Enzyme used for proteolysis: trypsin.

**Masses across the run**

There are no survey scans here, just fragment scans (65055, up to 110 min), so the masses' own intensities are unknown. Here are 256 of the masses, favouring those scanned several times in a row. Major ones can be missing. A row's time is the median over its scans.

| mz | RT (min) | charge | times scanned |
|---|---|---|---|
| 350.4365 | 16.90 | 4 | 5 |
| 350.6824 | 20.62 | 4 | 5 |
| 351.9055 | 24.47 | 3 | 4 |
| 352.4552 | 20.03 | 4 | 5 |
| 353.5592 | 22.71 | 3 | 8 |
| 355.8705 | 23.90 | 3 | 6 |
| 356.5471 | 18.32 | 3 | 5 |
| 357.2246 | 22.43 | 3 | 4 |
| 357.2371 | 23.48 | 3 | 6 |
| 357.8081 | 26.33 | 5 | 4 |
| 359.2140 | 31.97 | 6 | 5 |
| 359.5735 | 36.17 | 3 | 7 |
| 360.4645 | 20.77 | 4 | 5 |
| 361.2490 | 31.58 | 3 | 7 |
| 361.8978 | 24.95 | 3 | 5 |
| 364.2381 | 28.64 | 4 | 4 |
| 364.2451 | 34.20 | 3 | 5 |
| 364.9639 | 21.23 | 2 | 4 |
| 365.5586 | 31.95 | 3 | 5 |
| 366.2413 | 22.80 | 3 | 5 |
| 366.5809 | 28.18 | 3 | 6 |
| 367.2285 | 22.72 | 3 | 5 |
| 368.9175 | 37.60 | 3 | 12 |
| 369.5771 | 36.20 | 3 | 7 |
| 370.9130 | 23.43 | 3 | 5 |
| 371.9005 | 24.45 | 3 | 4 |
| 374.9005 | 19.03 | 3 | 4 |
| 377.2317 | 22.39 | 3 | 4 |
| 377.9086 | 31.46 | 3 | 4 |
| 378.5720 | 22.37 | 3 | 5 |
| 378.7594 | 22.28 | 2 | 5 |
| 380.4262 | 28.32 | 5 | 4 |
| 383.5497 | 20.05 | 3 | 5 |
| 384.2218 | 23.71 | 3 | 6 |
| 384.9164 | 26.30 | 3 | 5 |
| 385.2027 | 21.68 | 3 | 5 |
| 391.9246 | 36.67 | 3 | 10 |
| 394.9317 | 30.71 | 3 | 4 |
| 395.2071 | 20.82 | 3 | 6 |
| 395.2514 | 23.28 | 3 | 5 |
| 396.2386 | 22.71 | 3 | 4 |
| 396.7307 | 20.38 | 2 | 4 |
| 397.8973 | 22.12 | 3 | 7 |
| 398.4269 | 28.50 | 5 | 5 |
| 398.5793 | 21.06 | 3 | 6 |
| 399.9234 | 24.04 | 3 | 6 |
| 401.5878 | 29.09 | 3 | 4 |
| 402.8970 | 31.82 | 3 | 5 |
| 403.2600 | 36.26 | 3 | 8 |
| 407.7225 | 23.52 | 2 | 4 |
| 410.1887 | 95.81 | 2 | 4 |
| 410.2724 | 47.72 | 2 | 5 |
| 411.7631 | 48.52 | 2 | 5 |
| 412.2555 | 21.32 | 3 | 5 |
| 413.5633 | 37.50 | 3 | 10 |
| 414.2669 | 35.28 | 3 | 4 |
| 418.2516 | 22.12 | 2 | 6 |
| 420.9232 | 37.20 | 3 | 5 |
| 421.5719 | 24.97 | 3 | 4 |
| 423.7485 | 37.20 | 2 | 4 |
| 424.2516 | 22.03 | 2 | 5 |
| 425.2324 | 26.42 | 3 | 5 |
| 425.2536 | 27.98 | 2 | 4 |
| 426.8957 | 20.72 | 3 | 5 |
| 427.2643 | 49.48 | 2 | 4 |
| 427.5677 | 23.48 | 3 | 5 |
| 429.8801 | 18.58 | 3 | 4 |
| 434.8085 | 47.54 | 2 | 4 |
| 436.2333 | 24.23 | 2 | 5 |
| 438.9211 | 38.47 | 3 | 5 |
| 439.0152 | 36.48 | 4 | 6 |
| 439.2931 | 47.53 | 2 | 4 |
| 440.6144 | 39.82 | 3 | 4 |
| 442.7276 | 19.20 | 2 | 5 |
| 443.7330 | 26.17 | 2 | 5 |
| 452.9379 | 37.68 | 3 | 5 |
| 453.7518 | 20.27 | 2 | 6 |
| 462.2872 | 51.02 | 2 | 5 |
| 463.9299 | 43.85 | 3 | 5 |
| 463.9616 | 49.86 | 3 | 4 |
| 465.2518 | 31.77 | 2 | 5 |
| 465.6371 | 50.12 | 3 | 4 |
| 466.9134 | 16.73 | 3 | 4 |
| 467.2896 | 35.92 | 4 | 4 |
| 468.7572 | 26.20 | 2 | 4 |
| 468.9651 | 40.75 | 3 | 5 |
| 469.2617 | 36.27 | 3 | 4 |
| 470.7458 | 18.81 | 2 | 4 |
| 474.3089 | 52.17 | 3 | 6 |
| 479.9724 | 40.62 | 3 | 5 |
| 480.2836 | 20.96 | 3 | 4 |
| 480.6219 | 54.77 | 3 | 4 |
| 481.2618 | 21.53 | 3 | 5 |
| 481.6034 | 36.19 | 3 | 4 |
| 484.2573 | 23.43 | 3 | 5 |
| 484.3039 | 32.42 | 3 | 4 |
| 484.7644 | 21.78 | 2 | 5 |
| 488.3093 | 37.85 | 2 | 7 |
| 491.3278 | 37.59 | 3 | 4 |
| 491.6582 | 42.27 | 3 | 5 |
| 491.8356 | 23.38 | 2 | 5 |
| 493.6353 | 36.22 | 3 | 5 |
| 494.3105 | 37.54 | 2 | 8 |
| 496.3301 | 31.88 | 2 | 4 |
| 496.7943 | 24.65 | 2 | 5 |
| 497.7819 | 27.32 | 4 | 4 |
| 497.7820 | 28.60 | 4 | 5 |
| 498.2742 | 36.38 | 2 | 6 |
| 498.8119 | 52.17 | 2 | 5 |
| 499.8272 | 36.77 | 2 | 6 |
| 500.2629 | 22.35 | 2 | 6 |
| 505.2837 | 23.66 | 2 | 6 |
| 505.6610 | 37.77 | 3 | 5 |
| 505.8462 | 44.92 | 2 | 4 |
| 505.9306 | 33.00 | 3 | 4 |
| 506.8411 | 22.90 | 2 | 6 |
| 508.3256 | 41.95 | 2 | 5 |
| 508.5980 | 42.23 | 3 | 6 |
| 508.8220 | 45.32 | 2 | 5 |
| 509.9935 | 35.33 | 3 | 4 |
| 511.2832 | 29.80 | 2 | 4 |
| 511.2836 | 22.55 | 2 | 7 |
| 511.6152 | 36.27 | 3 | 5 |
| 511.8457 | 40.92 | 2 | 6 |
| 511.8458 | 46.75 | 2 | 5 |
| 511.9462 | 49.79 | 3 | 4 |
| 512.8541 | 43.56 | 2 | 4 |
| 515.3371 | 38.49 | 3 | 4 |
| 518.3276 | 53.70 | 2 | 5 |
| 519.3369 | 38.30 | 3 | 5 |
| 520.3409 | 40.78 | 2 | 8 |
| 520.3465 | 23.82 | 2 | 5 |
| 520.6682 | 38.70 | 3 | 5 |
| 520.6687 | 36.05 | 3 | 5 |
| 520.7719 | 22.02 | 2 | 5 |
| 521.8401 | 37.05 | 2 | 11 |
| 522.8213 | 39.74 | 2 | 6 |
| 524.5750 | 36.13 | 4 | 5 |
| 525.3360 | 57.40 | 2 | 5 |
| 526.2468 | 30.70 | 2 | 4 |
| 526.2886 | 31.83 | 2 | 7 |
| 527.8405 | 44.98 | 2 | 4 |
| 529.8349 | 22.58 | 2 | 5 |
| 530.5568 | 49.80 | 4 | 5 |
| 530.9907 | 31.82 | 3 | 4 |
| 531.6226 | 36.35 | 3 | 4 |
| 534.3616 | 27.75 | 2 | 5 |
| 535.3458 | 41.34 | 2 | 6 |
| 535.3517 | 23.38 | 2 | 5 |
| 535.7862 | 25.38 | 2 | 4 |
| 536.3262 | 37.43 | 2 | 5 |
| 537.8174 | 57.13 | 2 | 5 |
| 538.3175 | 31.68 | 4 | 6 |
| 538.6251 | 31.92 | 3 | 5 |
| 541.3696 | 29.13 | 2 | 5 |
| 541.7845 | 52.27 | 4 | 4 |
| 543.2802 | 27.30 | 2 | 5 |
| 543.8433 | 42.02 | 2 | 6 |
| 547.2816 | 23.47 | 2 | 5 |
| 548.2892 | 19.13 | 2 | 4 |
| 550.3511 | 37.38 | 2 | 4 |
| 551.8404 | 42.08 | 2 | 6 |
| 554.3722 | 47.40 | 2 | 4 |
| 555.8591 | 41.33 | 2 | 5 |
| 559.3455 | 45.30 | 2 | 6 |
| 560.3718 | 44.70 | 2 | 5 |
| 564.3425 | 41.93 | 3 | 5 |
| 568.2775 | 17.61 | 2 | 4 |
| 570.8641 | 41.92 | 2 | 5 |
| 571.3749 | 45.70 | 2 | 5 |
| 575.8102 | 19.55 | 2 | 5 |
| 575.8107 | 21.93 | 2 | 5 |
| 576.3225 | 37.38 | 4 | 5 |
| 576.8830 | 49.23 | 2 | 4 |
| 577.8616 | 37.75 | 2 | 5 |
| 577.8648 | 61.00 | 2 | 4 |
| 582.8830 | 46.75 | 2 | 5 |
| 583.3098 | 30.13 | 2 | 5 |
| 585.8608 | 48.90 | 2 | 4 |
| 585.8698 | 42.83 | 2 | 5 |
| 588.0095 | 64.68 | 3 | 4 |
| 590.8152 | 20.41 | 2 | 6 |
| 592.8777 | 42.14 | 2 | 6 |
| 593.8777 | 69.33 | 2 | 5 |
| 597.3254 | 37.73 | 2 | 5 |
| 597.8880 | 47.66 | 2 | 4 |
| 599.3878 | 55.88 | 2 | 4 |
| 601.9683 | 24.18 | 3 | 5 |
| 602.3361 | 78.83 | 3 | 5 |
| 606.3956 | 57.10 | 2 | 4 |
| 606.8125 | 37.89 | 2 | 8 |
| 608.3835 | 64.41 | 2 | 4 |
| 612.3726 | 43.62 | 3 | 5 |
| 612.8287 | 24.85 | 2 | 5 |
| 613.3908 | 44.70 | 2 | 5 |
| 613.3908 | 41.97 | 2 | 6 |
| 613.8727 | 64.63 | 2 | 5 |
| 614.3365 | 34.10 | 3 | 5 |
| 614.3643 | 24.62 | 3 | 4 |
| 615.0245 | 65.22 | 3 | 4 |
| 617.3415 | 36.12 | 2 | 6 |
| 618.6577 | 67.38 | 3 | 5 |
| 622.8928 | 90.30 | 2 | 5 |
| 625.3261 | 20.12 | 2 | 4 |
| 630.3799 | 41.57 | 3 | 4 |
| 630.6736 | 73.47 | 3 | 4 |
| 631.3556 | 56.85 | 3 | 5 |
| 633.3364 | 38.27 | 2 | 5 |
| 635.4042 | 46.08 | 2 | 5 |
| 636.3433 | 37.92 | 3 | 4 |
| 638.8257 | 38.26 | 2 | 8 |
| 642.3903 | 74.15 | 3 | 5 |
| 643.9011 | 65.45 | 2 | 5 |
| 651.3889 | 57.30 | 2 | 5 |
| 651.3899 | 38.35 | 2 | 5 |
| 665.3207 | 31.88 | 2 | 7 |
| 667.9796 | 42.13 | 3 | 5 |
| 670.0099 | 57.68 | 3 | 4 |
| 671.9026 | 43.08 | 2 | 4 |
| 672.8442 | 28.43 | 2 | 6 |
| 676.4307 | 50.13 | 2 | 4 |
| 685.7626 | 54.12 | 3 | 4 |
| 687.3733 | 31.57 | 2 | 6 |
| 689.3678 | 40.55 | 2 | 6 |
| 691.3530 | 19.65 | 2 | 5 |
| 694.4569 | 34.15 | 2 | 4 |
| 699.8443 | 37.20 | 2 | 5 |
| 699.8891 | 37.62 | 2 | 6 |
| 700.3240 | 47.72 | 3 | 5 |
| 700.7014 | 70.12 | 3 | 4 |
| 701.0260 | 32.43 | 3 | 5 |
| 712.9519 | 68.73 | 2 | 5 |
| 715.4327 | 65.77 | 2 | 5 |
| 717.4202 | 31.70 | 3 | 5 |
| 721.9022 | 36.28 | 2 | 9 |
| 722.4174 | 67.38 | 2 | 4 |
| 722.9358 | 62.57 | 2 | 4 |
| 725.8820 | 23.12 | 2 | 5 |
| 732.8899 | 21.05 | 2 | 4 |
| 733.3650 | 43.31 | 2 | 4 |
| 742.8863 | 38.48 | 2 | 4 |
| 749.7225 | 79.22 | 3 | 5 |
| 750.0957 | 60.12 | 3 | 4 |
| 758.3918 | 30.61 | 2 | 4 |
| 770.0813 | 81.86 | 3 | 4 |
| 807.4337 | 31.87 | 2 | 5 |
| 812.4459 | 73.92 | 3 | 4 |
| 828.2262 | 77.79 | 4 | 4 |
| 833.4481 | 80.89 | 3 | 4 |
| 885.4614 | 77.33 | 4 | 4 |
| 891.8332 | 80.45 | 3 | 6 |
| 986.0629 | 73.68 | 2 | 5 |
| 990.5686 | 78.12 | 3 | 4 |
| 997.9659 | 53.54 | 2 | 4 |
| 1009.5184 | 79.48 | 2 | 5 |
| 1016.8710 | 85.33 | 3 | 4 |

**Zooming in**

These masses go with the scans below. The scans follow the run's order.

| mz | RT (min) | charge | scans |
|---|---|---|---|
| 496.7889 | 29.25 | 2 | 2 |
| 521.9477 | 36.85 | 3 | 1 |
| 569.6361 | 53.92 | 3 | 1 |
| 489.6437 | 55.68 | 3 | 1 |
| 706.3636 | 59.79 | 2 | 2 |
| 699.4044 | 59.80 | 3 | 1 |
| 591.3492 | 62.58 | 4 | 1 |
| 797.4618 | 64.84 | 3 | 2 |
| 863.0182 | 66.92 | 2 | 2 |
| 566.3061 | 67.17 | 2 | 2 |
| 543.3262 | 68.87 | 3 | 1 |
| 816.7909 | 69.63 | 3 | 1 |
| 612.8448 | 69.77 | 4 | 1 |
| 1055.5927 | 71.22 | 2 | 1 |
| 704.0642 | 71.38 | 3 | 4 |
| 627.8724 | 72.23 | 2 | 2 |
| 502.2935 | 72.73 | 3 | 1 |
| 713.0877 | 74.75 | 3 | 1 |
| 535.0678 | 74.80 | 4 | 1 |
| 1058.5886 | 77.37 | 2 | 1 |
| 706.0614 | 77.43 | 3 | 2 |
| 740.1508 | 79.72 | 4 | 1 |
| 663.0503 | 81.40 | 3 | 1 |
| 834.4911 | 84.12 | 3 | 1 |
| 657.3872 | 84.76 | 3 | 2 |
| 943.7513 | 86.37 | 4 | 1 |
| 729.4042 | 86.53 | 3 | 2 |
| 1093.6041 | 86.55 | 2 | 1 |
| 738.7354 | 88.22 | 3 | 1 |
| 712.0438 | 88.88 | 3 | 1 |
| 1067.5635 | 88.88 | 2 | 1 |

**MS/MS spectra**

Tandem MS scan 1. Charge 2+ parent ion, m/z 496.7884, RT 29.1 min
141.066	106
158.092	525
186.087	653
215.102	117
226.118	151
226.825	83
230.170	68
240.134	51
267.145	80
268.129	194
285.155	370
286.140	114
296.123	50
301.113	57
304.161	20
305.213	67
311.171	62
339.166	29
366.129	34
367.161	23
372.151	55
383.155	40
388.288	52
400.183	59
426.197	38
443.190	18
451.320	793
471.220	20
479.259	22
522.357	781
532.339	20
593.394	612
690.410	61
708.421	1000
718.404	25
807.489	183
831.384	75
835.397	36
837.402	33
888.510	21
Annotation: 158.09 -> a2 | 186.09 -> b2 | 215.10 -> internal-VD | 267.15 -> b3-H2O | 268.13 -> b3-NH3 | 285.16 -> b3 | 286.14 -> internal-AVD | 305.21 -> whole tag | 383.16 -> b4-NH3 | 400.18 -> b4 | 451.32 -> y1 | 471.22 -> b5 | 522.36 -> y2 | 593.39 -> y3 | 690.41 -> y4-H2O | 708.42 -> y4 | 807.49 -> y5
Best hit: NAVDAAK[+304.2071] (confident)

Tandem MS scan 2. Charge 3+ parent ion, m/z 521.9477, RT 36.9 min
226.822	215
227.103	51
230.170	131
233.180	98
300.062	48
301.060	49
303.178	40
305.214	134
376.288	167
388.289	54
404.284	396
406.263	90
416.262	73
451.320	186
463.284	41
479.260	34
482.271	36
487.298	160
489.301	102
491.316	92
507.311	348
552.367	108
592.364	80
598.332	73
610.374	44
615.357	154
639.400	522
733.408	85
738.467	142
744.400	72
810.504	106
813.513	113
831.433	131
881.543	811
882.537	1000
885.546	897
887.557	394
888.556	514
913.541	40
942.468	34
Annotation: 303.18 -> y2 | 305.21 -> whole tag | 406.26 -> b1 | 416.26 -> y3 | 487.30 -> y4 | 489.30 -> b2-H2O | 507.31 -> b2 | 598.33 -> y5-NH3 | 615.36 -> y5 | 733.41 -> b4 | 744.40 -> y6 | 831.43 -> y7 | 942.47 -> y8-H2O
Best hit: [+304.2071]-TTPESEQALQR (confident)

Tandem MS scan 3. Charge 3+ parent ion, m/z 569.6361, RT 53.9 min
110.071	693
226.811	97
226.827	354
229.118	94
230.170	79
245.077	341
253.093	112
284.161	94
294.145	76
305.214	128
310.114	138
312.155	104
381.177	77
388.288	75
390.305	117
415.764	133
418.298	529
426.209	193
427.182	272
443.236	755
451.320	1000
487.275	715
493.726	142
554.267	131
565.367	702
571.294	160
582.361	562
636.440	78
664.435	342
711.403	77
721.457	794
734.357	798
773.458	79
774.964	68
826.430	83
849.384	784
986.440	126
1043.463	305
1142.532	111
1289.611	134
Annotation: 110.07 -> Imm-H | 253.09 -> internal-HD | 305.21 -> whole tag | 310.11 -> internal-GHD | 390.31 -> a1 | 418.30 -> b1 | 426.21 -> y4-NH3 | 443.24 -> y4 | 487.28 -> b6(2+) | 493.73 -> y8(2+) | 554.27 -> y5-NH3 | 565.37 -> b2 | 571.29 -> y5 | 636.44 -> a3 | 664.44 -> b3 | 721.46 -> b4 | 734.36 -> y6 | 849.38 -> y7 | 986.44 -> y8 | 1043.46 -> y9 | 1142.53 -> y10 | 1289.61 -> y11
Best hit: [+304.2071]-IFVGHDYQPNGR (confident)

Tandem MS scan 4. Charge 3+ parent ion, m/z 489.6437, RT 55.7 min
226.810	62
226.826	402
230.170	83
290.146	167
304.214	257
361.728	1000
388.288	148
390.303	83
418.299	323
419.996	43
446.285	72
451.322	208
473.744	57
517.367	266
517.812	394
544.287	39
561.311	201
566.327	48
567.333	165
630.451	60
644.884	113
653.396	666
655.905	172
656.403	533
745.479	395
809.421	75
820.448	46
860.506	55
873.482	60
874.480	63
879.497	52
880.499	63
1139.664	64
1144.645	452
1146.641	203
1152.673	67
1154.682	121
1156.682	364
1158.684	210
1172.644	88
Annotation: 304.21 -> y2(2+) | 361.73 -> y3(2+) | 390.30 -> a1 | 418.30 -> b1 | 451.32 -> y1 | 517.37 -> b2 | 630.45 -> b3 | 745.48 -> b4 | 820.45 -> y4-NH3 | 860.51 -> b5
Best hit: [+304.2071]-LVLDDRK[+304.2071] (confident)

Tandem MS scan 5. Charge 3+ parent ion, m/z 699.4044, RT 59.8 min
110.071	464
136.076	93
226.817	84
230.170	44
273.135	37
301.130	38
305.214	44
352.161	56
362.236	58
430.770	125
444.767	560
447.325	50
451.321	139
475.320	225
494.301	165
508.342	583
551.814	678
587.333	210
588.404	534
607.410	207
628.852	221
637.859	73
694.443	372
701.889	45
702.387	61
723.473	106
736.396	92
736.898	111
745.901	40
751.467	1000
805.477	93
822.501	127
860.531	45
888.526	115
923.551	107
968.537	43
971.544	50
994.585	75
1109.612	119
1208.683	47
Annotation: 110.07 -> Imm-H | 136.08 -> Imm-Y | 273.14 -> internal-YH-CO | 301.13 -> internal-YH | 305.21 -> whole tag | 352.16 -> internal-HVD | 362.24 -> b1 | 444.77 -> b5(2+) | 447.33 -> a2 | 451.32 -> y1 | 475.32 -> b2 | 494.30 -> b6(2+) | 508.34 -> y2 | 551.81 -> b7(2+) | 587.33 -> b8(2+) | 588.40 -> b3 | 607.41 -> y3 | 628.85 -> b9-H2O(2+) | 637.86 -> b9(2+) | 694.44 -> y4 | 701.89 -> b10(2+) | 702.39 -> b10(2+) 13C | 723.47 -> a4 | 736.40 -> b11-H2O(2+) | 736.90 -> b11-H2O(2+) 13C | 745.90 -> y11-H2O(2+) | 751.47 -> b4 | 805.48 -> y5-NH3 | 822.50 -> y5 | 860.53 -> a5 | 888.53 -> b5 | 923.55 -> y6 | 994.59 -> y7 | 1109.61 -> y8 | 1208.68 -> y9
Best hit: [+304.2071]-GIIYHVDATQSVGK[+304.2071] (confident)

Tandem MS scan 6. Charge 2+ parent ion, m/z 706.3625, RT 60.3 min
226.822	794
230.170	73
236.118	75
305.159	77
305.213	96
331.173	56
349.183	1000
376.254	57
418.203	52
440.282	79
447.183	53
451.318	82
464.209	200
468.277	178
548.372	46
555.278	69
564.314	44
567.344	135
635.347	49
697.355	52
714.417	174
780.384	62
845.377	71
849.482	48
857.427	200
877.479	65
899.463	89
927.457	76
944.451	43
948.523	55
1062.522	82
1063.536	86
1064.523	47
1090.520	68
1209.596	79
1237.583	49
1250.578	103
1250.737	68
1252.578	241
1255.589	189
Annotation: 305.21 -> whole tag | 331.17 -> y3-H2O | 349.18 -> y3 | 440.28 -> a1 | 447.18 -> y4-NH3 | 464.21 -> y4 | 468.28 -> b1 | 567.34 -> b2 | 697.36 -> p-H2O(2+) | 714.42 -> b3 | 845.38 -> y7 | 849.48 -> a4 | 877.48 -> b4 | 944.45 -> y8 | 948.52 -> b5 | 1063.54 -> b6 | 1237.58 -> b8
Best hit: [+304.2071]-YVFYAN[+0.9840]SSR (confident)

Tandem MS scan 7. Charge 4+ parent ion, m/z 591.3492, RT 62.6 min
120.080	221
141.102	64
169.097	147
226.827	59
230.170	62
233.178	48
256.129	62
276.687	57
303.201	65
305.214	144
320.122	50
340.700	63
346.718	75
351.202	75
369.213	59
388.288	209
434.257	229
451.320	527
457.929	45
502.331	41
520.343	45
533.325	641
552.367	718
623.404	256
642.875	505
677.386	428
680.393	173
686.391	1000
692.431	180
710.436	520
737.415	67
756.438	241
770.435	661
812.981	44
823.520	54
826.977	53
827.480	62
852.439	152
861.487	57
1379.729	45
Annotation: 120.08 -> Imm-F | 141.10 -> internal-PA-CO | 169.10 -> internal-PA | 256.13 -> internal-SPA | 276.69 -> y2(2+) | 303.20 -> y3-H2O(2+) | 305.21 -> whole tag | 320.12 -> internal-FGD | 346.72 -> y4-H2O(2+) | 369.21 -> internal-SPAI | 434.26 -> b1 | 451.32 -> y1 | 502.33 -> internal-K[+304.2071]S-H2O | 520.34 -> internal-K[+304.2071]S | 533.33 -> b2 | 552.37 -> y2 | 623.40 -> y3 | 642.88 -> b6(2+) | 677.39 -> b7-H2O(2+) | 680.39 -> b3 | 686.39 -> b7(2+) | 692.43 -> y4-H2O | 710.44 -> y4 | 737.42 -> b4 | 770.44 -> b9(2+) | 823.52 -> y5 | 826.98 -> b10(2+) | 827.48 -> b10(2+) 13C | 852.44 -> b5 | 861.49 -> b11-H2O(2+)
Best hit: [+304.2071]-EVFGDK[+304.2071]SPAISATK[+304.2071] (confident)

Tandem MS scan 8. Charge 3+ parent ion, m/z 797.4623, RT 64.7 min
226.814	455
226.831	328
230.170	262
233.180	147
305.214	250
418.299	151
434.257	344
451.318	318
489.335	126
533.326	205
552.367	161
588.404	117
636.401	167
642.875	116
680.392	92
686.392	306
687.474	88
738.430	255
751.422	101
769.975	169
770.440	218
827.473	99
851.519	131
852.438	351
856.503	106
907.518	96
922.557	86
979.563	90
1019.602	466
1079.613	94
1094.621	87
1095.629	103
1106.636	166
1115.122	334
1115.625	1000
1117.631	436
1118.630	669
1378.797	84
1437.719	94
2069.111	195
Against scan 7, the neutral mass is about 28.00 Da heavier. Recurring here: scan 7's b2, b3, b5, b6(2+), b7(2+), b9(2+), y1 and y2. Moved by the same mass: that scan's y4 to 738.43, y5 to 851.52.
Annotation: 305.21 -> whole tag | 434.26 -> b1 | 451.32 -> y1 | 533.33 -> b2 | 552.37 -> y2 | 642.88 -> b6(2+) | 680.39 -> b3 | 686.39 -> b7(2+) | 738.43 -> y4 | 769.98 -> y9(2+) | 770.44 -> b9(2+) | 851.52 -> y5 | 852.44 -> b5 | 922.56 -> y6 | 1019.60 -> y7 | 1106.64 -> y8
Best hit: [+304.2071]-EVFGDK[+304.2071]SPAIS[+27.9949]ATK[+304.2071] (fairly confident)

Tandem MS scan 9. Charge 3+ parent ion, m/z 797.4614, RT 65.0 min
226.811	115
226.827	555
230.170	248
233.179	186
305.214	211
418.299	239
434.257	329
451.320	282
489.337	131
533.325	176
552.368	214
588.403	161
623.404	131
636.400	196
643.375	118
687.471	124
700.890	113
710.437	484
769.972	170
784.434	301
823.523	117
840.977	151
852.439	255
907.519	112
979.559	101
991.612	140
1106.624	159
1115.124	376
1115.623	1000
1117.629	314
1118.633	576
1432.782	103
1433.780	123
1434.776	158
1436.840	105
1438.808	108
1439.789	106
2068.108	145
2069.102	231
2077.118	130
The same precursor as scan 8 and at about the same time. A modification may sit on another residue here, which would move the fragments between the two sites. The peaks in common include that scan's b1, b2, b5, y1, y2 and y9(2+).
Annotation: 305.21 -> whole tag | 434.26 -> b1 | 451.32 -> y1 | 533.33 -> b2 | 552.37 -> y2 | 623.40 -> y3 | 710.44 -> y4 | 769.97 -> y9(2+) | 784.43 -> b9(2+) | 823.52 -> y5 | 840.98 -> b10(2+) | 852.44 -> b5 | 991.61 -> y7
Best hit: [+304.2071]-EVFGDK[+304.2071]S[+27.9949]PAISATK[+304.2071] (fairly confident)

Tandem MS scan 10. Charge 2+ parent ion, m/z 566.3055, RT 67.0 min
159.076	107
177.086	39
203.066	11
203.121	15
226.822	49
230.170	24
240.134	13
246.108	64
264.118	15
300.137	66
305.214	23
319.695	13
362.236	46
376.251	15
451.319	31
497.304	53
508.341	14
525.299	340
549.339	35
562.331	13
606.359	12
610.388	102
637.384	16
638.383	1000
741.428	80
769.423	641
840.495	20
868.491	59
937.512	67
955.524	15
Annotation: 159.08 -> y2-H2O | 177.09 -> y2 | 246.11 -> y3-H2O | 264.12 -> y3 | 305.21 -> whole tag | 362.24 -> b1 | 497.30 -> a2 | 525.30 -> b2 | 610.39 -> a3 | 638.38 -> b3 | 741.43 -> a4 | 769.42 -> b4 | 840.50 -> a5 | 868.49 -> b5 | 937.51 -> b6-H2O | 955.52 -> b6
Best hit: [+304.2071]-GYLMVSAS (confident)

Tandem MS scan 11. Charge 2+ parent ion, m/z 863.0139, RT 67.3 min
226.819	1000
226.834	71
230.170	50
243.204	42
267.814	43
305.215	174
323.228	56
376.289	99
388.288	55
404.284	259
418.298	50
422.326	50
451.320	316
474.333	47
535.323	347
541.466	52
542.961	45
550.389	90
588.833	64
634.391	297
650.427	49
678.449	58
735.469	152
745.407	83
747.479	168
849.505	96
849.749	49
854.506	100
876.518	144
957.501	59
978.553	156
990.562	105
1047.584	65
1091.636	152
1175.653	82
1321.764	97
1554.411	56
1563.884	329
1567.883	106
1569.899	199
Annotation: 305.22 -> whole tag | 376.29 -> a1 | 404.28 -> b1 | 451.32 -> y1 | 535.32 -> b2 | 550.39 -> y2 | 634.39 -> b3 | 678.45 -> y3 | 735.47 -> y4 | 747.48 -> b4 | 849.51 -> y5 | 854.51 -> p-NH3(2+) | 876.52 -> b5 | 978.55 -> y6 | 990.56 -> b6 | 1047.58 -> b7 | 1091.64 -> y7 | 1175.65 -> b8
Best hit: [+304.2071]-VMVLENGQVK[+304.2071] (confident)

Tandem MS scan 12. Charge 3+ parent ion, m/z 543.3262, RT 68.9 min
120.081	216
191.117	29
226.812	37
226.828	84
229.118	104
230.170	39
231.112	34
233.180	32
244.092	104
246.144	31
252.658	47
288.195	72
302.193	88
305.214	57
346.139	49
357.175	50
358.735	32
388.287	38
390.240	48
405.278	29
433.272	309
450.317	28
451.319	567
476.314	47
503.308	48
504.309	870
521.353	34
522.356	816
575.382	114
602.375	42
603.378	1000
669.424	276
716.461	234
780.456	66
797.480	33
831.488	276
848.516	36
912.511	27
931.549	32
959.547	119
Annotation: 120.08 -> Imm-F | 229.12 -> internal-LD | 244.09 -> internal-DQ | 305.21 -> whole tag | 357.18 -> internal-LDQ | 405.28 -> a1 | 433.27 -> b1 | 451.32 -> y1 | 476.31 -> a2 | 504.31 -> b2 | 522.36 -> y2 | 575.38 -> a3 | 603.38 -> b3 | 669.42 -> y3 | 716.46 -> b4 | 780.46 -> y4-NH3 | 797.48 -> y4 | 831.49 -> b5 | 912.51 -> y5 | 931.55 -> a6 | 959.55 -> b6
Best hit: [+304.2071]-QAVLDQFAK[+304.2071] (confident)

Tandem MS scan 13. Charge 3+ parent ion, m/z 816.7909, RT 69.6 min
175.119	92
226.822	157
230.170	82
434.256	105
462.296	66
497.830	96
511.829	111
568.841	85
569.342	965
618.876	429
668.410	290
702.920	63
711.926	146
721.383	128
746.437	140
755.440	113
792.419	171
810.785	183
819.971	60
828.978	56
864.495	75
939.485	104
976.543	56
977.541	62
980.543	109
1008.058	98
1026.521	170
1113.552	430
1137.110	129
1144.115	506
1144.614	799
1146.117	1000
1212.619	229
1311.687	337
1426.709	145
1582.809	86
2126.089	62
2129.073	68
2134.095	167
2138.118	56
Annotation: 175.12 -> y1 | 434.26 -> b1 | 462.30 -> b3(2+) | 511.83 -> b4(2+) | 569.34 -> b5(2+) | 618.88 -> b6(2+) | 668.41 -> b7(2+) | 702.92 -> b8-H2O(2+) | 711.93 -> b8(2+) | 721.38 -> y7 | 746.44 -> b9-H2O(2+) | 755.44 -> b9(2+) | 792.42 -> y8 | 810.79 -> p-H2O(3+) | 819.97 -> b10-H2O(2+) | 828.98 -> b10(2+) | 864.50 -> b11(2+) | 939.49 -> y9 | 1008.06 -> y17(2+) | 1026.52 -> y10 | 1113.55 -> y11 | 1212.62 -> y12 | 1311.69 -> y13 | 1426.71 -> y14 | 1582.81 -> y16
Best hit: [+304.2071]-EK[+304.2071]GVDVVSSFASSSTLAR (confident)

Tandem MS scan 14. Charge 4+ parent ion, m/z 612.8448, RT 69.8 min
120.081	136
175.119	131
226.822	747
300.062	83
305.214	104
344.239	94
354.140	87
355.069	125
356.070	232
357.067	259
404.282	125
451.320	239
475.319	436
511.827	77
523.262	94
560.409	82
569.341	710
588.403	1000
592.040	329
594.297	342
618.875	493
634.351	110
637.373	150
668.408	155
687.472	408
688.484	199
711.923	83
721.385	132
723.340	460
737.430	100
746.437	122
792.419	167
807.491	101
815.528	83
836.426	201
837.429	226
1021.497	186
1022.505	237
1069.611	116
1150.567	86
Same neutral mass as scan 13, in a different charge state and at about the same time. The peaks in common include that scan's b4(2+), b5(2+), b6(2+), b7(2+), b8(2+), y1, y7 and y8.
Annotation: 120.08 -> Imm-F | 175.12 -> y1 | 305.21 -> whole tag | 511.83 -> b4(2+) | 569.34 -> b5(2+) | 618.88 -> b6(2+) | 634.35 -> y6 | 668.41 -> b7(2+) | 711.92 -> b8(2+) | 721.39 -> y7 | 746.44 -> b9-H2O(2+) | 792.42 -> y8
Best hit: [+304.2071]-EK[+304.2071]GVDVVSSFASSSTLAR (confident)
Probable co-eluting peptide: [+304.2071]-VALVQGQLEAYNAR/3 at m/z 612.68, with 475.32 -> b2 | 523.26 -> y4 | 588.40 -> b3 | 594.30 -> y5 | 687.47 -> b4 | 723.34 -> y6 | 815.53 -> b5 | 836.43 -> y7 | 1021.50 -> y9

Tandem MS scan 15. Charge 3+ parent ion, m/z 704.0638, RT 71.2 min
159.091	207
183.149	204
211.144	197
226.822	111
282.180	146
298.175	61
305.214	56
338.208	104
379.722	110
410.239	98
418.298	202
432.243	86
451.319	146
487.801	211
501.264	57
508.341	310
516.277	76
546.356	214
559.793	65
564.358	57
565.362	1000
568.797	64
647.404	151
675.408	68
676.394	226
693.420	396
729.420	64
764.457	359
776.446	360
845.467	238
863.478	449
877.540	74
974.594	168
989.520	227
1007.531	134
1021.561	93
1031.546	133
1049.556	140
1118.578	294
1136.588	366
Annotation: 159.09 -> Imm-W | 183.15 -> internal-PL-CO | 211.14 -> internal-PL | 282.18 -> internal-PLA | 298.18 -> internal-SPL | 305.21 -> whole tag | 410.24 -> internal-PLAQ | 418.30 -> b1 | 451.32 -> y1 | 487.80 -> y7(2+) | 508.34 -> y2 | 546.36 -> b2 | 565.36 -> y3 | 647.40 -> b3 | 675.41 -> y4-H2O | 676.39 -> y4-NH3 | 693.42 -> y4 | 764.46 -> y5 | 776.45 -> b4 | 845.47 -> b5-H2O | 863.48 -> b5 | 877.54 -> y6 | 974.59 -> y7 | 1021.56 -> a6 | 1031.55 -> b6-H2O | 1049.56 -> b6 | 1118.58 -> b7-H2O | 1136.59 -> b7
Best hit: [+304.2071]-IQTESWSPLAQGGK[+304.2071] (confident)

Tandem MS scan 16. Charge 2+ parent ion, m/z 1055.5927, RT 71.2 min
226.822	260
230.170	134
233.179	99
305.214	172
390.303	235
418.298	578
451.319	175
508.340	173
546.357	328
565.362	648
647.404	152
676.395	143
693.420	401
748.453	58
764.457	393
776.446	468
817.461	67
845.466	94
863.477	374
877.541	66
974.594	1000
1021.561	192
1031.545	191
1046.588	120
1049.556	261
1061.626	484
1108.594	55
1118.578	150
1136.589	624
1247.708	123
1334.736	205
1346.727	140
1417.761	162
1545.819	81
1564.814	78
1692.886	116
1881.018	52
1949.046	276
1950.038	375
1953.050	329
The same neutral mass as scan 15, in a different charge state and at about the same time. Recurring here: that scan's b7, y1, y2, y3, y4, y5, y6 and y7.
Annotation: 305.21 -> whole tag | 390.30 -> a1 | 418.30 -> b1 | 451.32 -> y1 | 508.34 -> y2 | 546.36 -> b2 | 565.36 -> y3 | 647.40 -> b3 | 676.40 -> y4-NH3 | 693.42 -> y4 | 748.45 -> a4 | 764.46 -> y5 | 776.45 -> b4 | 845.47 -> b5-H2O | 863.48 -> b5 | 877.54 -> y6 | 974.59 -> y7 | 1021.56 -> a6 | 1031.55 -> b6-H2O | 1046.59 -> p-H2O(2+) | 1049.56 -> b6 | 1061.63 -> y8 | 1108.59 -> a7 | 1118.58 -> b7-H2O | 1136.59 -> b7 | 1247.71 -> y9 | 1334.74 -> y10 | 1346.73 -> b9 | 1417.76 -> b10 | 1545.82 -> b11 | 1564.81 -> y12 | 1692.89 -> y13
Best hit: [+304.2071]-IQTESWSPLAQGGK[+304.2071] (confident)

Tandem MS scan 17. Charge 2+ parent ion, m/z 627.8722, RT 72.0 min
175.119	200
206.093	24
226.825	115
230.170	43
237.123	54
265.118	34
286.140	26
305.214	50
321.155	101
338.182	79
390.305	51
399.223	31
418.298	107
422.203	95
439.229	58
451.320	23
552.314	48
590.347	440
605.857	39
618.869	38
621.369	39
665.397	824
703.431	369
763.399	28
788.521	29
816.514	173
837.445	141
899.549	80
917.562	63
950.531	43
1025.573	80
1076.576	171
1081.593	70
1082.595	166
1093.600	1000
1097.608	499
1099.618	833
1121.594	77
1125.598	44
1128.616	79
Annotation: 175.12 -> y1 | 237.12 -> internal-TY-CO | 265.12 -> internal-TY | 286.14 -> internal-GDI | 305.21 -> whole tag | 321.16 -> y2-NH3 | 338.18 -> y2 | 390.31 -> a1 | 399.22 -> internal-GDII | 418.30 -> b1 | 422.20 -> y3-NH3 | 439.23 -> y3 | 552.31 -> y4 | 590.35 -> b3 | 618.87 -> p-H2O(2+) | 665.40 -> y5 | 703.43 -> b4 | 763.40 -> y6-NH3 | 788.52 -> a5 | 816.51 -> b5 | 837.45 -> y7 | 899.55 -> b6-H2O | 917.56 -> b6
Best hit: [+304.2071]-LGDIITYR (confident)

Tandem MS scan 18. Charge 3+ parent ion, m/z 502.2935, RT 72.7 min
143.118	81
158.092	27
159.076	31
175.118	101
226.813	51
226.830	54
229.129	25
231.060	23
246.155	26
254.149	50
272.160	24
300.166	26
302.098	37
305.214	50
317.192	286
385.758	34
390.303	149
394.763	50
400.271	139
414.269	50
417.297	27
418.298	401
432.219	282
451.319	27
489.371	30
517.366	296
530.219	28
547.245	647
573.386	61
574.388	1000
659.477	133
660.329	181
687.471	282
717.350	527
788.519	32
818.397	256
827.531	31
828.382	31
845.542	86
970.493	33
Annotation: 158.09 -> y1-NH3 | 159.08 -> internal-TG | 175.12 -> y1 | 229.13 -> y2-NH3 | 231.06 -> internal-DD | 246.16 -> y2 | 254.15 -> internal-GLT-H2O | 272.16 -> internal-GLT | 300.17 -> y3-NH3 | 302.10 -> internal-DDA | 305.21 -> whole tag | 317.19 -> y3 | 390.30 -> a1 | 418.30 -> b1 | 432.22 -> y4 | 489.37 -> a2 | 517.37 -> b2 | 530.22 -> y5-NH3 | 547.25 -> y5 | 574.39 -> b3 | 659.48 -> a4 | 660.33 -> y6 | 687.47 -> b4 | 717.35 -> y7 | 788.52 -> b5 | 818.40 -> y8 | 827.53 -> b6-H2O | 845.54 -> b6 | 970.49 -> y10-H2O
Best hit: [+304.2071]-LVGLTGIDDAAR (confident)

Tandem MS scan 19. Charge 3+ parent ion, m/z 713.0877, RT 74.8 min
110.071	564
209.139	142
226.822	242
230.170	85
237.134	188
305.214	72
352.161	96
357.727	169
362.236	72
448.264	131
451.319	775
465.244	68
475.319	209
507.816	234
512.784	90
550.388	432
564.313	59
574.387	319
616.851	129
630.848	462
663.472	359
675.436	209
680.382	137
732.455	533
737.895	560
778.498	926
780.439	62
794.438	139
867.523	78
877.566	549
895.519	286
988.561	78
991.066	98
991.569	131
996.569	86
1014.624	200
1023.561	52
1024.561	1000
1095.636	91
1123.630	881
Annotation: 110.07 -> Imm-H | 209.14 -> internal-VH-CO | 237.13 -> internal-VH | 305.21 -> whole tag | 352.16 -> internal-HVD | 362.24 -> b1 | 451.32 -> y1 | 465.24 -> internal-EVHV | 475.32 -> b2 | 507.82 -> y6(2+) | 550.39 -> y2 | 574.39 -> b3 | 630.85 -> b9(2+) | 663.47 -> y3 | 675.44 -> b4 | 680.38 -> b10(2+) | 732.46 -> b5 | 737.90 -> b11(2+) | 778.50 -> y4 | 794.44 -> b12(2+) | 867.52 -> a6 | 877.57 -> y5 | 895.52 -> b6 | 996.57 -> a7 | 1014.62 -> y6 | 1024.56 -> b7 | 1095.64 -> a8 | 1123.63 -> b8
Best hit: [+304.2071]-GIVTGYEVHVDLVK[+304.2071] (tentative); alternatively [+304.2071]-GLVTGYEVHVDLVK[+304.2071] (tentative)
The sequence fits with Ile and with Leu.

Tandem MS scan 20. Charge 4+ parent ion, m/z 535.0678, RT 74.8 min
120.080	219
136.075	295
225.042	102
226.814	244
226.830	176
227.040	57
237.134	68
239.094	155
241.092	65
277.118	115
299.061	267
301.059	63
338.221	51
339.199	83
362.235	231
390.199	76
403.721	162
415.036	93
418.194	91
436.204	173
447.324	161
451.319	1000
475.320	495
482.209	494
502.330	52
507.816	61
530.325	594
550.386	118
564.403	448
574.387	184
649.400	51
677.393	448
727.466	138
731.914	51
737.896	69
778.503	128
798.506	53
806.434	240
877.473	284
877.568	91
Annotation: 136.08 -> Imm-Y | 362.24 -> b1 | 447.32 -> a2 | 451.32 -> y1 | 475.32 -> b2 | 507.82 -> y6(2+) | 550.39 -> y2 | 574.39 -> b3 | 731.91 -> y10(2+) | 737.90 -> b11(2+) | 778.50 -> y4 | 877.57 -> y5
Best hit: [+304.2071]-GIVTGYEVHVDLVK[+304.2071] (tentative); alternatively [+304.2071]-GLVTGYEVHVDLVK[+304.2071] (tentative)
The sequence fits with Ile and with Leu.

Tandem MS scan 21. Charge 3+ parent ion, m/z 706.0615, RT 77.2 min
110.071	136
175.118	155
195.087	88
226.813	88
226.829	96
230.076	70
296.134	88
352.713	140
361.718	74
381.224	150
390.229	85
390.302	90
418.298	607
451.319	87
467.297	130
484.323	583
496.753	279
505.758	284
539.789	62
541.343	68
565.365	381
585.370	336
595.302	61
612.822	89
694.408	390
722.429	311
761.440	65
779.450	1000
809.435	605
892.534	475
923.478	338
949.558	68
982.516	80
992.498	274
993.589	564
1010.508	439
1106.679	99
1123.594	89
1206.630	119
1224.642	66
Annotation: 110.07 -> Imm-H | 175.12 -> y1 | 195.09 -> internal-GH | 230.08 -> internal-DN | 296.13 -> internal-GHT | 352.71 -> y6-H2O(2+) | 361.72 -> y6(2+) | 381.22 -> y7-H2O(2+) | 390.23 -> y7(2+) | 390.30 -> a1 | 418.30 -> b1 | 467.30 -> y4-NH3 | 484.32 -> y4 | 565.37 -> b2 | 585.37 -> y5 | 694.41 -> b3 | 722.43 -> y6 | 761.44 -> y7-H2O | 779.45 -> y7 | 809.44 -> b4 | 892.53 -> y8 | 923.48 -> b5 | 982.52 -> a6 | 992.50 -> b6-H2O | 993.59 -> y9 | 1010.51 -> b6 | 1123.59 -> b7 | 1206.63 -> b8-H2O | 1224.64 -> b8
Best hit: [+304.2071]-IFEDNSLTIGHTPLVR (confident)

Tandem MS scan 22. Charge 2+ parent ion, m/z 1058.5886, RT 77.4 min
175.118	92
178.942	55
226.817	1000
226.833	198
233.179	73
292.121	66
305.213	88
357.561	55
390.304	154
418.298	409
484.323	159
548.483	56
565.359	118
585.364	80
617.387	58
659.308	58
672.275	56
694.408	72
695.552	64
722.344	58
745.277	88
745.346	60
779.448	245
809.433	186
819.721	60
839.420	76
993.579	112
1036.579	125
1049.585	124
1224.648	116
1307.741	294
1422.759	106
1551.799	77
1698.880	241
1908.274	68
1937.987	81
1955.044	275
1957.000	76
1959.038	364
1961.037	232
Same neutral mass as scan 21, in a different charge state and at about the same time. Recurring here: scan 21's b3, b4, b8, y1, y4, y5, y7 and y9.
Annotation: 175.12 -> y1 | 305.21 -> whole tag | 390.30 -> a1 | 418.30 -> b1 | 484.32 -> y4 | 565.36 -> b2 | 585.36 -> y5 | 694.41 -> b3 | 779.45 -> y7 | 809.43 -> b4 | 993.58 -> y9 | 1049.59 -> p-H2O(2+) | 1224.65 -> b8 | 1307.74 -> y12 | 1422.76 -> y13 | 1551.80 -> y14 | 1698.88 -> y15
Best hit: [+304.2071]-IFEDNSLTIGHTPLVR (confident)

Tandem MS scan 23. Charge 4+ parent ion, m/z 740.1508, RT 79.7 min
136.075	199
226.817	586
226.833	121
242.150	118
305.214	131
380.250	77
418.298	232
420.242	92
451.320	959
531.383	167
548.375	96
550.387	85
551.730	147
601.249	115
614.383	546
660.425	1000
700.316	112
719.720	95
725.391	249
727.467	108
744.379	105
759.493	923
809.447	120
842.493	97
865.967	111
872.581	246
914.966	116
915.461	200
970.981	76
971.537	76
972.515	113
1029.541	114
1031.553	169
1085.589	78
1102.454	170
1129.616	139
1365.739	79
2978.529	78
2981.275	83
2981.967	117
Annotation: 136.08 -> Imm-Y | 242.15 -> internal-LQ | 305.21 -> whole tag | 418.30 -> b1 | 451.32 -> y1 | 531.38 -> b2 | 601.25 -> internal-PDNHH | 614.38 -> y2 | 660.43 -> b3 | 700.32 -> internal-PDNHHV | 727.47 -> y3 | 744.38 -> b17(3+) | 759.49 -> b4 | 842.49 -> y4 | 872.58 -> b5 | 914.97 -> y13(2+) | 915.46 -> y13(2+) 13C | 971.54 -> y5 | 1129.62 -> y7 | 1365.74 -> y9
Best hit: [+304.2071]-ILEVLQEPDNHHVSAEDLYK[+304.2071] (confident)

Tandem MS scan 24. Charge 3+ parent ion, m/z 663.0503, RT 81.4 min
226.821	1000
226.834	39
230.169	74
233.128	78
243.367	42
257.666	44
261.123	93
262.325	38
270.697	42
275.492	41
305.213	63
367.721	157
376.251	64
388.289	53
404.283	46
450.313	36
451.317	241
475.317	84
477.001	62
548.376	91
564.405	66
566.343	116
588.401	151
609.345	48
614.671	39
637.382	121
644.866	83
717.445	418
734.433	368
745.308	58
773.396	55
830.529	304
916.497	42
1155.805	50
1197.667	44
Annotation: 233.13 -> internal-PY-CO | 261.12 -> internal-PY | 305.21 -> whole tag | 367.72 -> y4(2+) | 376.25 -> b1 | 451.32 -> y1 | 475.32 -> b2 | 566.34 -> y2 | 588.40 -> b3 | 637.38 -> y3 | 717.45 -> b4 | 734.43 -> y4 | 830.53 -> b5
Best hit: [+304.2071]-AVIEIPYYPADK[+304.2071] (confident)

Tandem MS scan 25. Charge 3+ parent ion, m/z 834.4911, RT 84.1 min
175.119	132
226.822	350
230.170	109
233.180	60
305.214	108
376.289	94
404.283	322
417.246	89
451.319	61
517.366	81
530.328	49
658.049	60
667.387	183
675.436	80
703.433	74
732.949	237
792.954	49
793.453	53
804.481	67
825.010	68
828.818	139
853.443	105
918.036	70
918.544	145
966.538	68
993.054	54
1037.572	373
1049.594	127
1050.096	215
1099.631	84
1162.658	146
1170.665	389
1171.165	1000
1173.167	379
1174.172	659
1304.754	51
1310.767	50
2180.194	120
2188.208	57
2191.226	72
Annotation: 175.12 -> y1 | 305.21 -> whole tag | 376.29 -> a1 | 404.28 -> b1 | 417.25 -> y3 | 517.37 -> b2 | 530.33 -> y4 | 667.39 -> y5 | 675.44 -> b7(2+) | 703.43 -> b4 | 732.95 -> b8(2+) | 792.95 -> y11(2+) | 793.45 -> y11(2+) 13C | 804.48 -> b5 | 825.01 -> b10(2+) | 828.82 -> p-NH3(3+) | 918.04 -> b12(2+) | 918.54 -> b12(2+) 13C | 966.54 -> y8 | 993.05 -> y15(2+) | 1037.57 -> y9 | 1049.59 -> y16(2+) | 1050.10 -> y16(2+) 13C
Best hit: [+304.2071]-VLGETIK[+304.2071]DALGEHILER (confident)

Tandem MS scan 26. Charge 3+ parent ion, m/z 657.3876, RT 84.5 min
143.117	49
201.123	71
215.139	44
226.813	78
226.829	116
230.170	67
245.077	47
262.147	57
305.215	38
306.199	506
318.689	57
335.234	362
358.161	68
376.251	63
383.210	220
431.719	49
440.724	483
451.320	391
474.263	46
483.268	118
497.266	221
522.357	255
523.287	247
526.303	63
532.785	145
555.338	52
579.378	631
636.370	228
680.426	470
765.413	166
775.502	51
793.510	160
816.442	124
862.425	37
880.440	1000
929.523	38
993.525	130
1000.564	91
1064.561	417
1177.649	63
Annotation: 215.14 -> internal-LT | 245.08 -> internal-ED | 305.22 -> whole tag | 358.16 -> internal-LED | 376.25 -> b1 | 451.32 -> y1 | 522.36 -> y2 | 523.29 -> b2 | 579.38 -> y3 | 636.37 -> b3 | 680.43 -> y4 | 765.41 -> b4 | 775.50 -> y5-H2O | 793.51 -> y5 | 816.44 -> b5-CH4SO | 862.43 -> b5-H2O | 880.44 -> b5 | 929.52 -> b6-CH4SO | 993.53 -> b6 | 1000.56 -> b7-CH4SO | 1064.56 -> b7 | 1177.65 -> b8
Best hit: [+304.2071]-AM[+15.9949]LEDIAILTGAK[+304.2071] (confident)

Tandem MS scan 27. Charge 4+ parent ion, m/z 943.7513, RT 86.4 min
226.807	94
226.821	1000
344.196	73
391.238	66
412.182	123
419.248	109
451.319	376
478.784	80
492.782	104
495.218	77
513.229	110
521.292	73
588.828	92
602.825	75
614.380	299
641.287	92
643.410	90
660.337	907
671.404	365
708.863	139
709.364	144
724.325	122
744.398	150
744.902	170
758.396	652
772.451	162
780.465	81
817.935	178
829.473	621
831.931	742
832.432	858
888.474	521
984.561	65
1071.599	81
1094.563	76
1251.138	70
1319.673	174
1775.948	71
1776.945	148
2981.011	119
Annotation: 344.20 -> internal-PVF | 412.18 -> internal-PEGQ | 419.25 -> b6(2+) | 451.32 -> y1 | 492.78 -> b7(2+) | 513.23 -> internal-PEGQT | 521.29 -> b8(2+) | 602.83 -> b9(2+) | 614.38 -> y2 | 641.29 -> internal-PEGQTQ | 643.41 -> b4 | 660.34 -> b10(2+) | 671.40 -> y3 | 708.86 -> b11(2+) | 709.36 -> b11(2+) 13C | 758.40 -> b12(2+) | 772.45 -> y4 | 780.47 -> b5 | 829.47 -> y5 | 831.93 -> b13(2+) | 832.43 -> b13(2+) 13C | 888.47 -> b14(2+) | 984.56 -> b7 | 1071.60 -> y7 | 1319.67 -> b10 | 1775.95 -> b14 | 1776.95 -> b14 13C
Best hit: [+304.2071]-PAGLHGFGYDPVFIPEGQTQTLAELGTGYK[+304.2071] (confident)

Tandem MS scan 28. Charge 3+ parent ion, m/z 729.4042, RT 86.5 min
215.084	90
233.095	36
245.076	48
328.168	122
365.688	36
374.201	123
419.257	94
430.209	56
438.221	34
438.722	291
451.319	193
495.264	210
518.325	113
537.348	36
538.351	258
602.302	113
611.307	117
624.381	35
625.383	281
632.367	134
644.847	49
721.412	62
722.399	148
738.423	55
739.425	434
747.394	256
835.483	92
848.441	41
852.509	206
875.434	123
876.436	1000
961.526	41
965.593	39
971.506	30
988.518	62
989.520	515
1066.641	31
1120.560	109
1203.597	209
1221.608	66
Annotation: 215.08 -> internal-MT-H2O | 233.10 -> internal-MT | 245.08 -> internal-DE | 419.26 -> b1 | 451.32 -> y1 | 518.33 -> b2 | 538.35 -> y2 | 625.38 -> y3 | 632.37 -> b3 | 721.41 -> y4-H2O | 722.40 -> y4-NH3 | 739.43 -> y4 | 747.39 -> b4 | 835.48 -> y5-NH3 | 848.44 -> a5 | 852.51 -> y5 | 876.44 -> b5 | 961.53 -> a6 | 965.59 -> y6 | 971.51 -> b6-H2O | 989.52 -> b6 | 1066.64 -> y7 | 1120.56 -> b7 | 1203.60 -> b8-H2O | 1221.61 -> b8
Best hit: [+304.2071]-NVNDELMTLLNSSK[+304.2071] (confident)

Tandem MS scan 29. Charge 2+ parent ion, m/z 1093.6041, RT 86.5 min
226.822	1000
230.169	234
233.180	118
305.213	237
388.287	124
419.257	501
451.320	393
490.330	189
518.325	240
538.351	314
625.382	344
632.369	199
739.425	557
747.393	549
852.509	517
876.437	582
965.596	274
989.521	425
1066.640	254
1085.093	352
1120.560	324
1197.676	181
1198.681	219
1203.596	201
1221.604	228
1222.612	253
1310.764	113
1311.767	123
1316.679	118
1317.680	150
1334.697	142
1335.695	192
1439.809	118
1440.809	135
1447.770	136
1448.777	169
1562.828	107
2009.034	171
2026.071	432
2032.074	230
The same neutral mass as scan 28, at another charge and at about the same time. The peaks in common include that scan's b8, y1, y2, y3, y4, y5, y6 and y7.
Annotation: 305.21 -> whole tag | 419.26 -> b1 | 451.32 -> y1 | 490.33 -> a2 | 518.33 -> b2 | 538.35 -> y2 | 625.38 -> y3 | 632.37 -> b3 | 739.43 -> y4 | 747.39 -> b4 | 852.51 -> y5 | 876.44 -> b5 | 965.60 -> y6 | 989.52 -> b6 | 1066.64 -> y7 | 1085.09 -> p-NH3(2+) | 1120.56 -> b7 | 1197.68 -> y8 | 1198.68 -> y8 13C | 1203.60 -> b8-H2O | 1221.60 -> b8 | 1222.61 -> b8 13C | 1310.76 -> y9 | 1311.77 -> y9 13C | 1316.68 -> b9-H2O | 1317.68 -> b9-H2O 13C | 1334.70 -> b9 | 1335.70 -> b9 13C | 1439.81 -> y10 | 1440.81 -> y10 13C | 1447.77 -> b10 | 1448.78 -> b10 13C
Best hit: [+304.2071]-NVNDELMTLLNSSK[+304.2071] (confident)

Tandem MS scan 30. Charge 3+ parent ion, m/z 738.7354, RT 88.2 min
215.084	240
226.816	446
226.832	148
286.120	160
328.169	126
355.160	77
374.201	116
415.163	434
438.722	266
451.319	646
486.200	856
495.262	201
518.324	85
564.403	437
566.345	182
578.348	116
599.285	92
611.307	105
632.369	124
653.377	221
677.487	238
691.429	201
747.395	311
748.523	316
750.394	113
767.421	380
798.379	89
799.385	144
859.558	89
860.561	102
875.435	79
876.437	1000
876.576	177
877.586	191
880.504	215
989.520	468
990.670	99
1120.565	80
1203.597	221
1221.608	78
Against scan 29, the neutral mass is about 27.99 Da heavier. Shared peaks include scan 29's b2, b3, b4, b5, b6, b7, b8 and y1. Moved by the same mass: scan 29's y2 to 566.35, y3 to 653.38, y4 to 767.42, y5 to 880.50.
Annotation: 451.32 -> y1 | 518.32 -> b2 | 566.35 -> y2 | 632.37 -> b3 | 653.38 -> y3 | 747.40 -> b4 | 750.39 -> y4-NH3 | 767.42 -> y4 | 876.44 -> b5 | 880.50 -> y5 | 989.52 -> b6 | 1120.57 -> b7 | 1203.60 -> b8-H2O | 1221.61 -> b8
Best hit: [+304.2071]-NVNDELMTLLNSS[+27.9949]K[+304.2071] (fairly confident)

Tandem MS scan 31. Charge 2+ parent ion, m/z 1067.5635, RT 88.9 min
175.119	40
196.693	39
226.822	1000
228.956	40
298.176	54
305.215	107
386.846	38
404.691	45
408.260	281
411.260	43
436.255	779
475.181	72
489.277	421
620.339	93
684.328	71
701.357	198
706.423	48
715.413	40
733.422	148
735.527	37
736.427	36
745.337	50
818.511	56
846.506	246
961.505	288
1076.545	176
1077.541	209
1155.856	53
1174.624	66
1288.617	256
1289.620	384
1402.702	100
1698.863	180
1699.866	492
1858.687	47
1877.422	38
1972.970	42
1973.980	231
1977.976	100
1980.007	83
Annotation: 175.12 -> y1 | 298.18 -> internal-PSL | 305.22 -> whole tag | 408.26 -> a1 | 411.26 -> internal-PSLL | 436.26 -> b1 | 475.18 -> internal-PDDF | 489.28 -> y4 | 620.34 -> b3 | 684.33 -> y6-NH3 | 701.36 -> y6 | 715.41 -> b4-H2O | 733.42 -> b4 | 818.51 -> a5 | 846.51 -> b5 | 961.51 -> y8 | 1076.55 -> y9 | 1077.54 -> y9 13C | 1288.62 -> y11 | 1289.62 -> y11 13C | 1698.86 -> y15
Best hit: [+304.2071]-MPSLLPDDFIPDVNTR (confident)

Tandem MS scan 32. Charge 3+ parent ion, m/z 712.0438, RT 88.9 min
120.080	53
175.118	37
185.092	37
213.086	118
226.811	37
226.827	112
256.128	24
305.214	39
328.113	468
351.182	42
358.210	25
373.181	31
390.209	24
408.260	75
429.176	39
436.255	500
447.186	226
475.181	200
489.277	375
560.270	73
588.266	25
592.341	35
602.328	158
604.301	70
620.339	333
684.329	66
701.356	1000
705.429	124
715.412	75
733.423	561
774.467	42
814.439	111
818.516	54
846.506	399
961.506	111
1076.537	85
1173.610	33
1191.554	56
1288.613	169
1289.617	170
The same neutral mass as scan 31, in a different charge state and at about the same time. Recurring here: that scan's b4, b5, y1, y4, y6, y8, y9 and y11.
Annotation: 120.08 -> Imm-F | 175.12 -> y1 | 185.09 -> internal-PS | 213.09 -> internal-PD | 305.21 -> whole tag | 328.11 -> internal-PDD | 351.18 -> y6(2+) | 358.21 -> internal-FIP | 373.18 -> y3-NH3 | 390.21 -> y3 | 408.26 -> a1 | 436.26 -> b1 | 475.18 -> internal-PDDF | 489.28 -> y4 | 588.27 -> internal-PDDFI | 592.34 -> a3 | 602.33 -> b3-H2O | 604.30 -> y5 | 620.34 -> b3 | 684.33 -> y6-NH3 | 701.36 -> y6 | 705.43 -> a4 | 715.41 -> b4-H2O | 733.42 -> b4 | 814.44 -> y7 | 818.52 -> a5 | 846.51 -> b5 | 961.51 -> y8 | 1076.54 -> y9 | 1173.61 -> b8 | 1191.55 -> y10 | 1288.61 -> y11 | 1289.62 -> y11 13C
Best hit: [+304.2071]-MPSLLPDDFIPDVNTR (confident)

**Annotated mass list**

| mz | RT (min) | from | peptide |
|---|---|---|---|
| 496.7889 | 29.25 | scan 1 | NAVDAAK[+304.2071] |
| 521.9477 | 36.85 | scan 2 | [+304.2071]-TTPESEQALQR |
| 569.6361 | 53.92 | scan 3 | [+304.2071]-IFVGHDYQPNGR |
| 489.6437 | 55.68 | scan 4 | [+304.2071]-LVLDDRK[+304.2071] |
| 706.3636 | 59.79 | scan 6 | [+304.2071]-YVFYAN[+0.9840]SSR |
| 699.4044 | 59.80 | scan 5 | [+304.2071]-GIIYHVDATQSVGK[+304.2071] |
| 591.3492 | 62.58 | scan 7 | [+304.2071]-EVFGDK[+304.2071]SPAISATK[+304.2071] |
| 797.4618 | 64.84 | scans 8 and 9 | [+304.2071]-EVFGDK[+304.2071]S[+27.9949]PAISATK[+304.2071] |
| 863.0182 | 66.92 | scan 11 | [+304.2071]-VMVLENGQVK[+304.2071] |
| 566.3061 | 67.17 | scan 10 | [+304.2071]-GYLMVSAS |
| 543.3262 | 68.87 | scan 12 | [+304.2071]-QAVLDQFAK[+304.2071] |
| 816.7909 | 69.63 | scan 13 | [+304.2071]-EK[+304.2071]GVDVVSSFASSSTLAR |
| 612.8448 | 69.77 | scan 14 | [+304.2071]-EK[+304.2071]GVDVVSSFASSSTLAR |
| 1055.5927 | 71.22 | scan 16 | [+304.2071]-IQTESWSPLAQGGK[+304.2071] |
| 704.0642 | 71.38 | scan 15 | [+304.2071]-IQTESWSPLAQGGK[+304.2071] |
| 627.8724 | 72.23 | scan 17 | [+304.2071]-LGDIITYR |
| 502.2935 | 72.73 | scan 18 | [+304.2071]-LVGLTGIDDAAR |
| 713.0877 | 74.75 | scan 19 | [+304.2071]-GIVTGYEVHVDLVK[+304.2071] (I or L uncertain) |
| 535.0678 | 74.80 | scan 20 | [+304.2071]-GIVTGYEVHVDLVK[+304.2071] (I or L uncertain) |
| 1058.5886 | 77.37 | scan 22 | [+304.2071]-IFEDNSLTIGHTPLVR |
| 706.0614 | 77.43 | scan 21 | [+304.2071]-IFEDNSLTIGHTPLVR |
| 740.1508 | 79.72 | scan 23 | [+304.2071]-ILEVLQEPDNHHVSAEDLYK[+304.2071] |
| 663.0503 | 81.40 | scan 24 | [+304.2071]-AVIEIPYYPADK[+304.2071] |
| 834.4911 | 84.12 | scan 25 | [+304.2071]-VLGETIK[+304.2071]DALGEHILER |
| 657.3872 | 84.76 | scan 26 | [+304.2071]-AM[+15.9949]LEDIAILTGAK[+304.2071] |
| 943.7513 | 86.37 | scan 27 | [+304.2071]-PAGLHGFGYDPVFIPEGQTQTLAELGTGYK[+304.2071] |
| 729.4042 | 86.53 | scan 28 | [+304.2071]-NVNDELMTLLNSSK[+304.2071] |
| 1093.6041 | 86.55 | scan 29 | [+304.2071]-NVNDELMTLLNSSK[+304.2071] |
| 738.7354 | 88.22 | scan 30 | [+304.2071]-NVNDELMTLLNSS[+27.9949]K[+304.2071] |
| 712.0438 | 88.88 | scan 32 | [+304.2071]-MPSLLPDDFIPDVNTR |
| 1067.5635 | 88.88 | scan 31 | [+304.2071]-MPSLLPDDFIPDVNTR |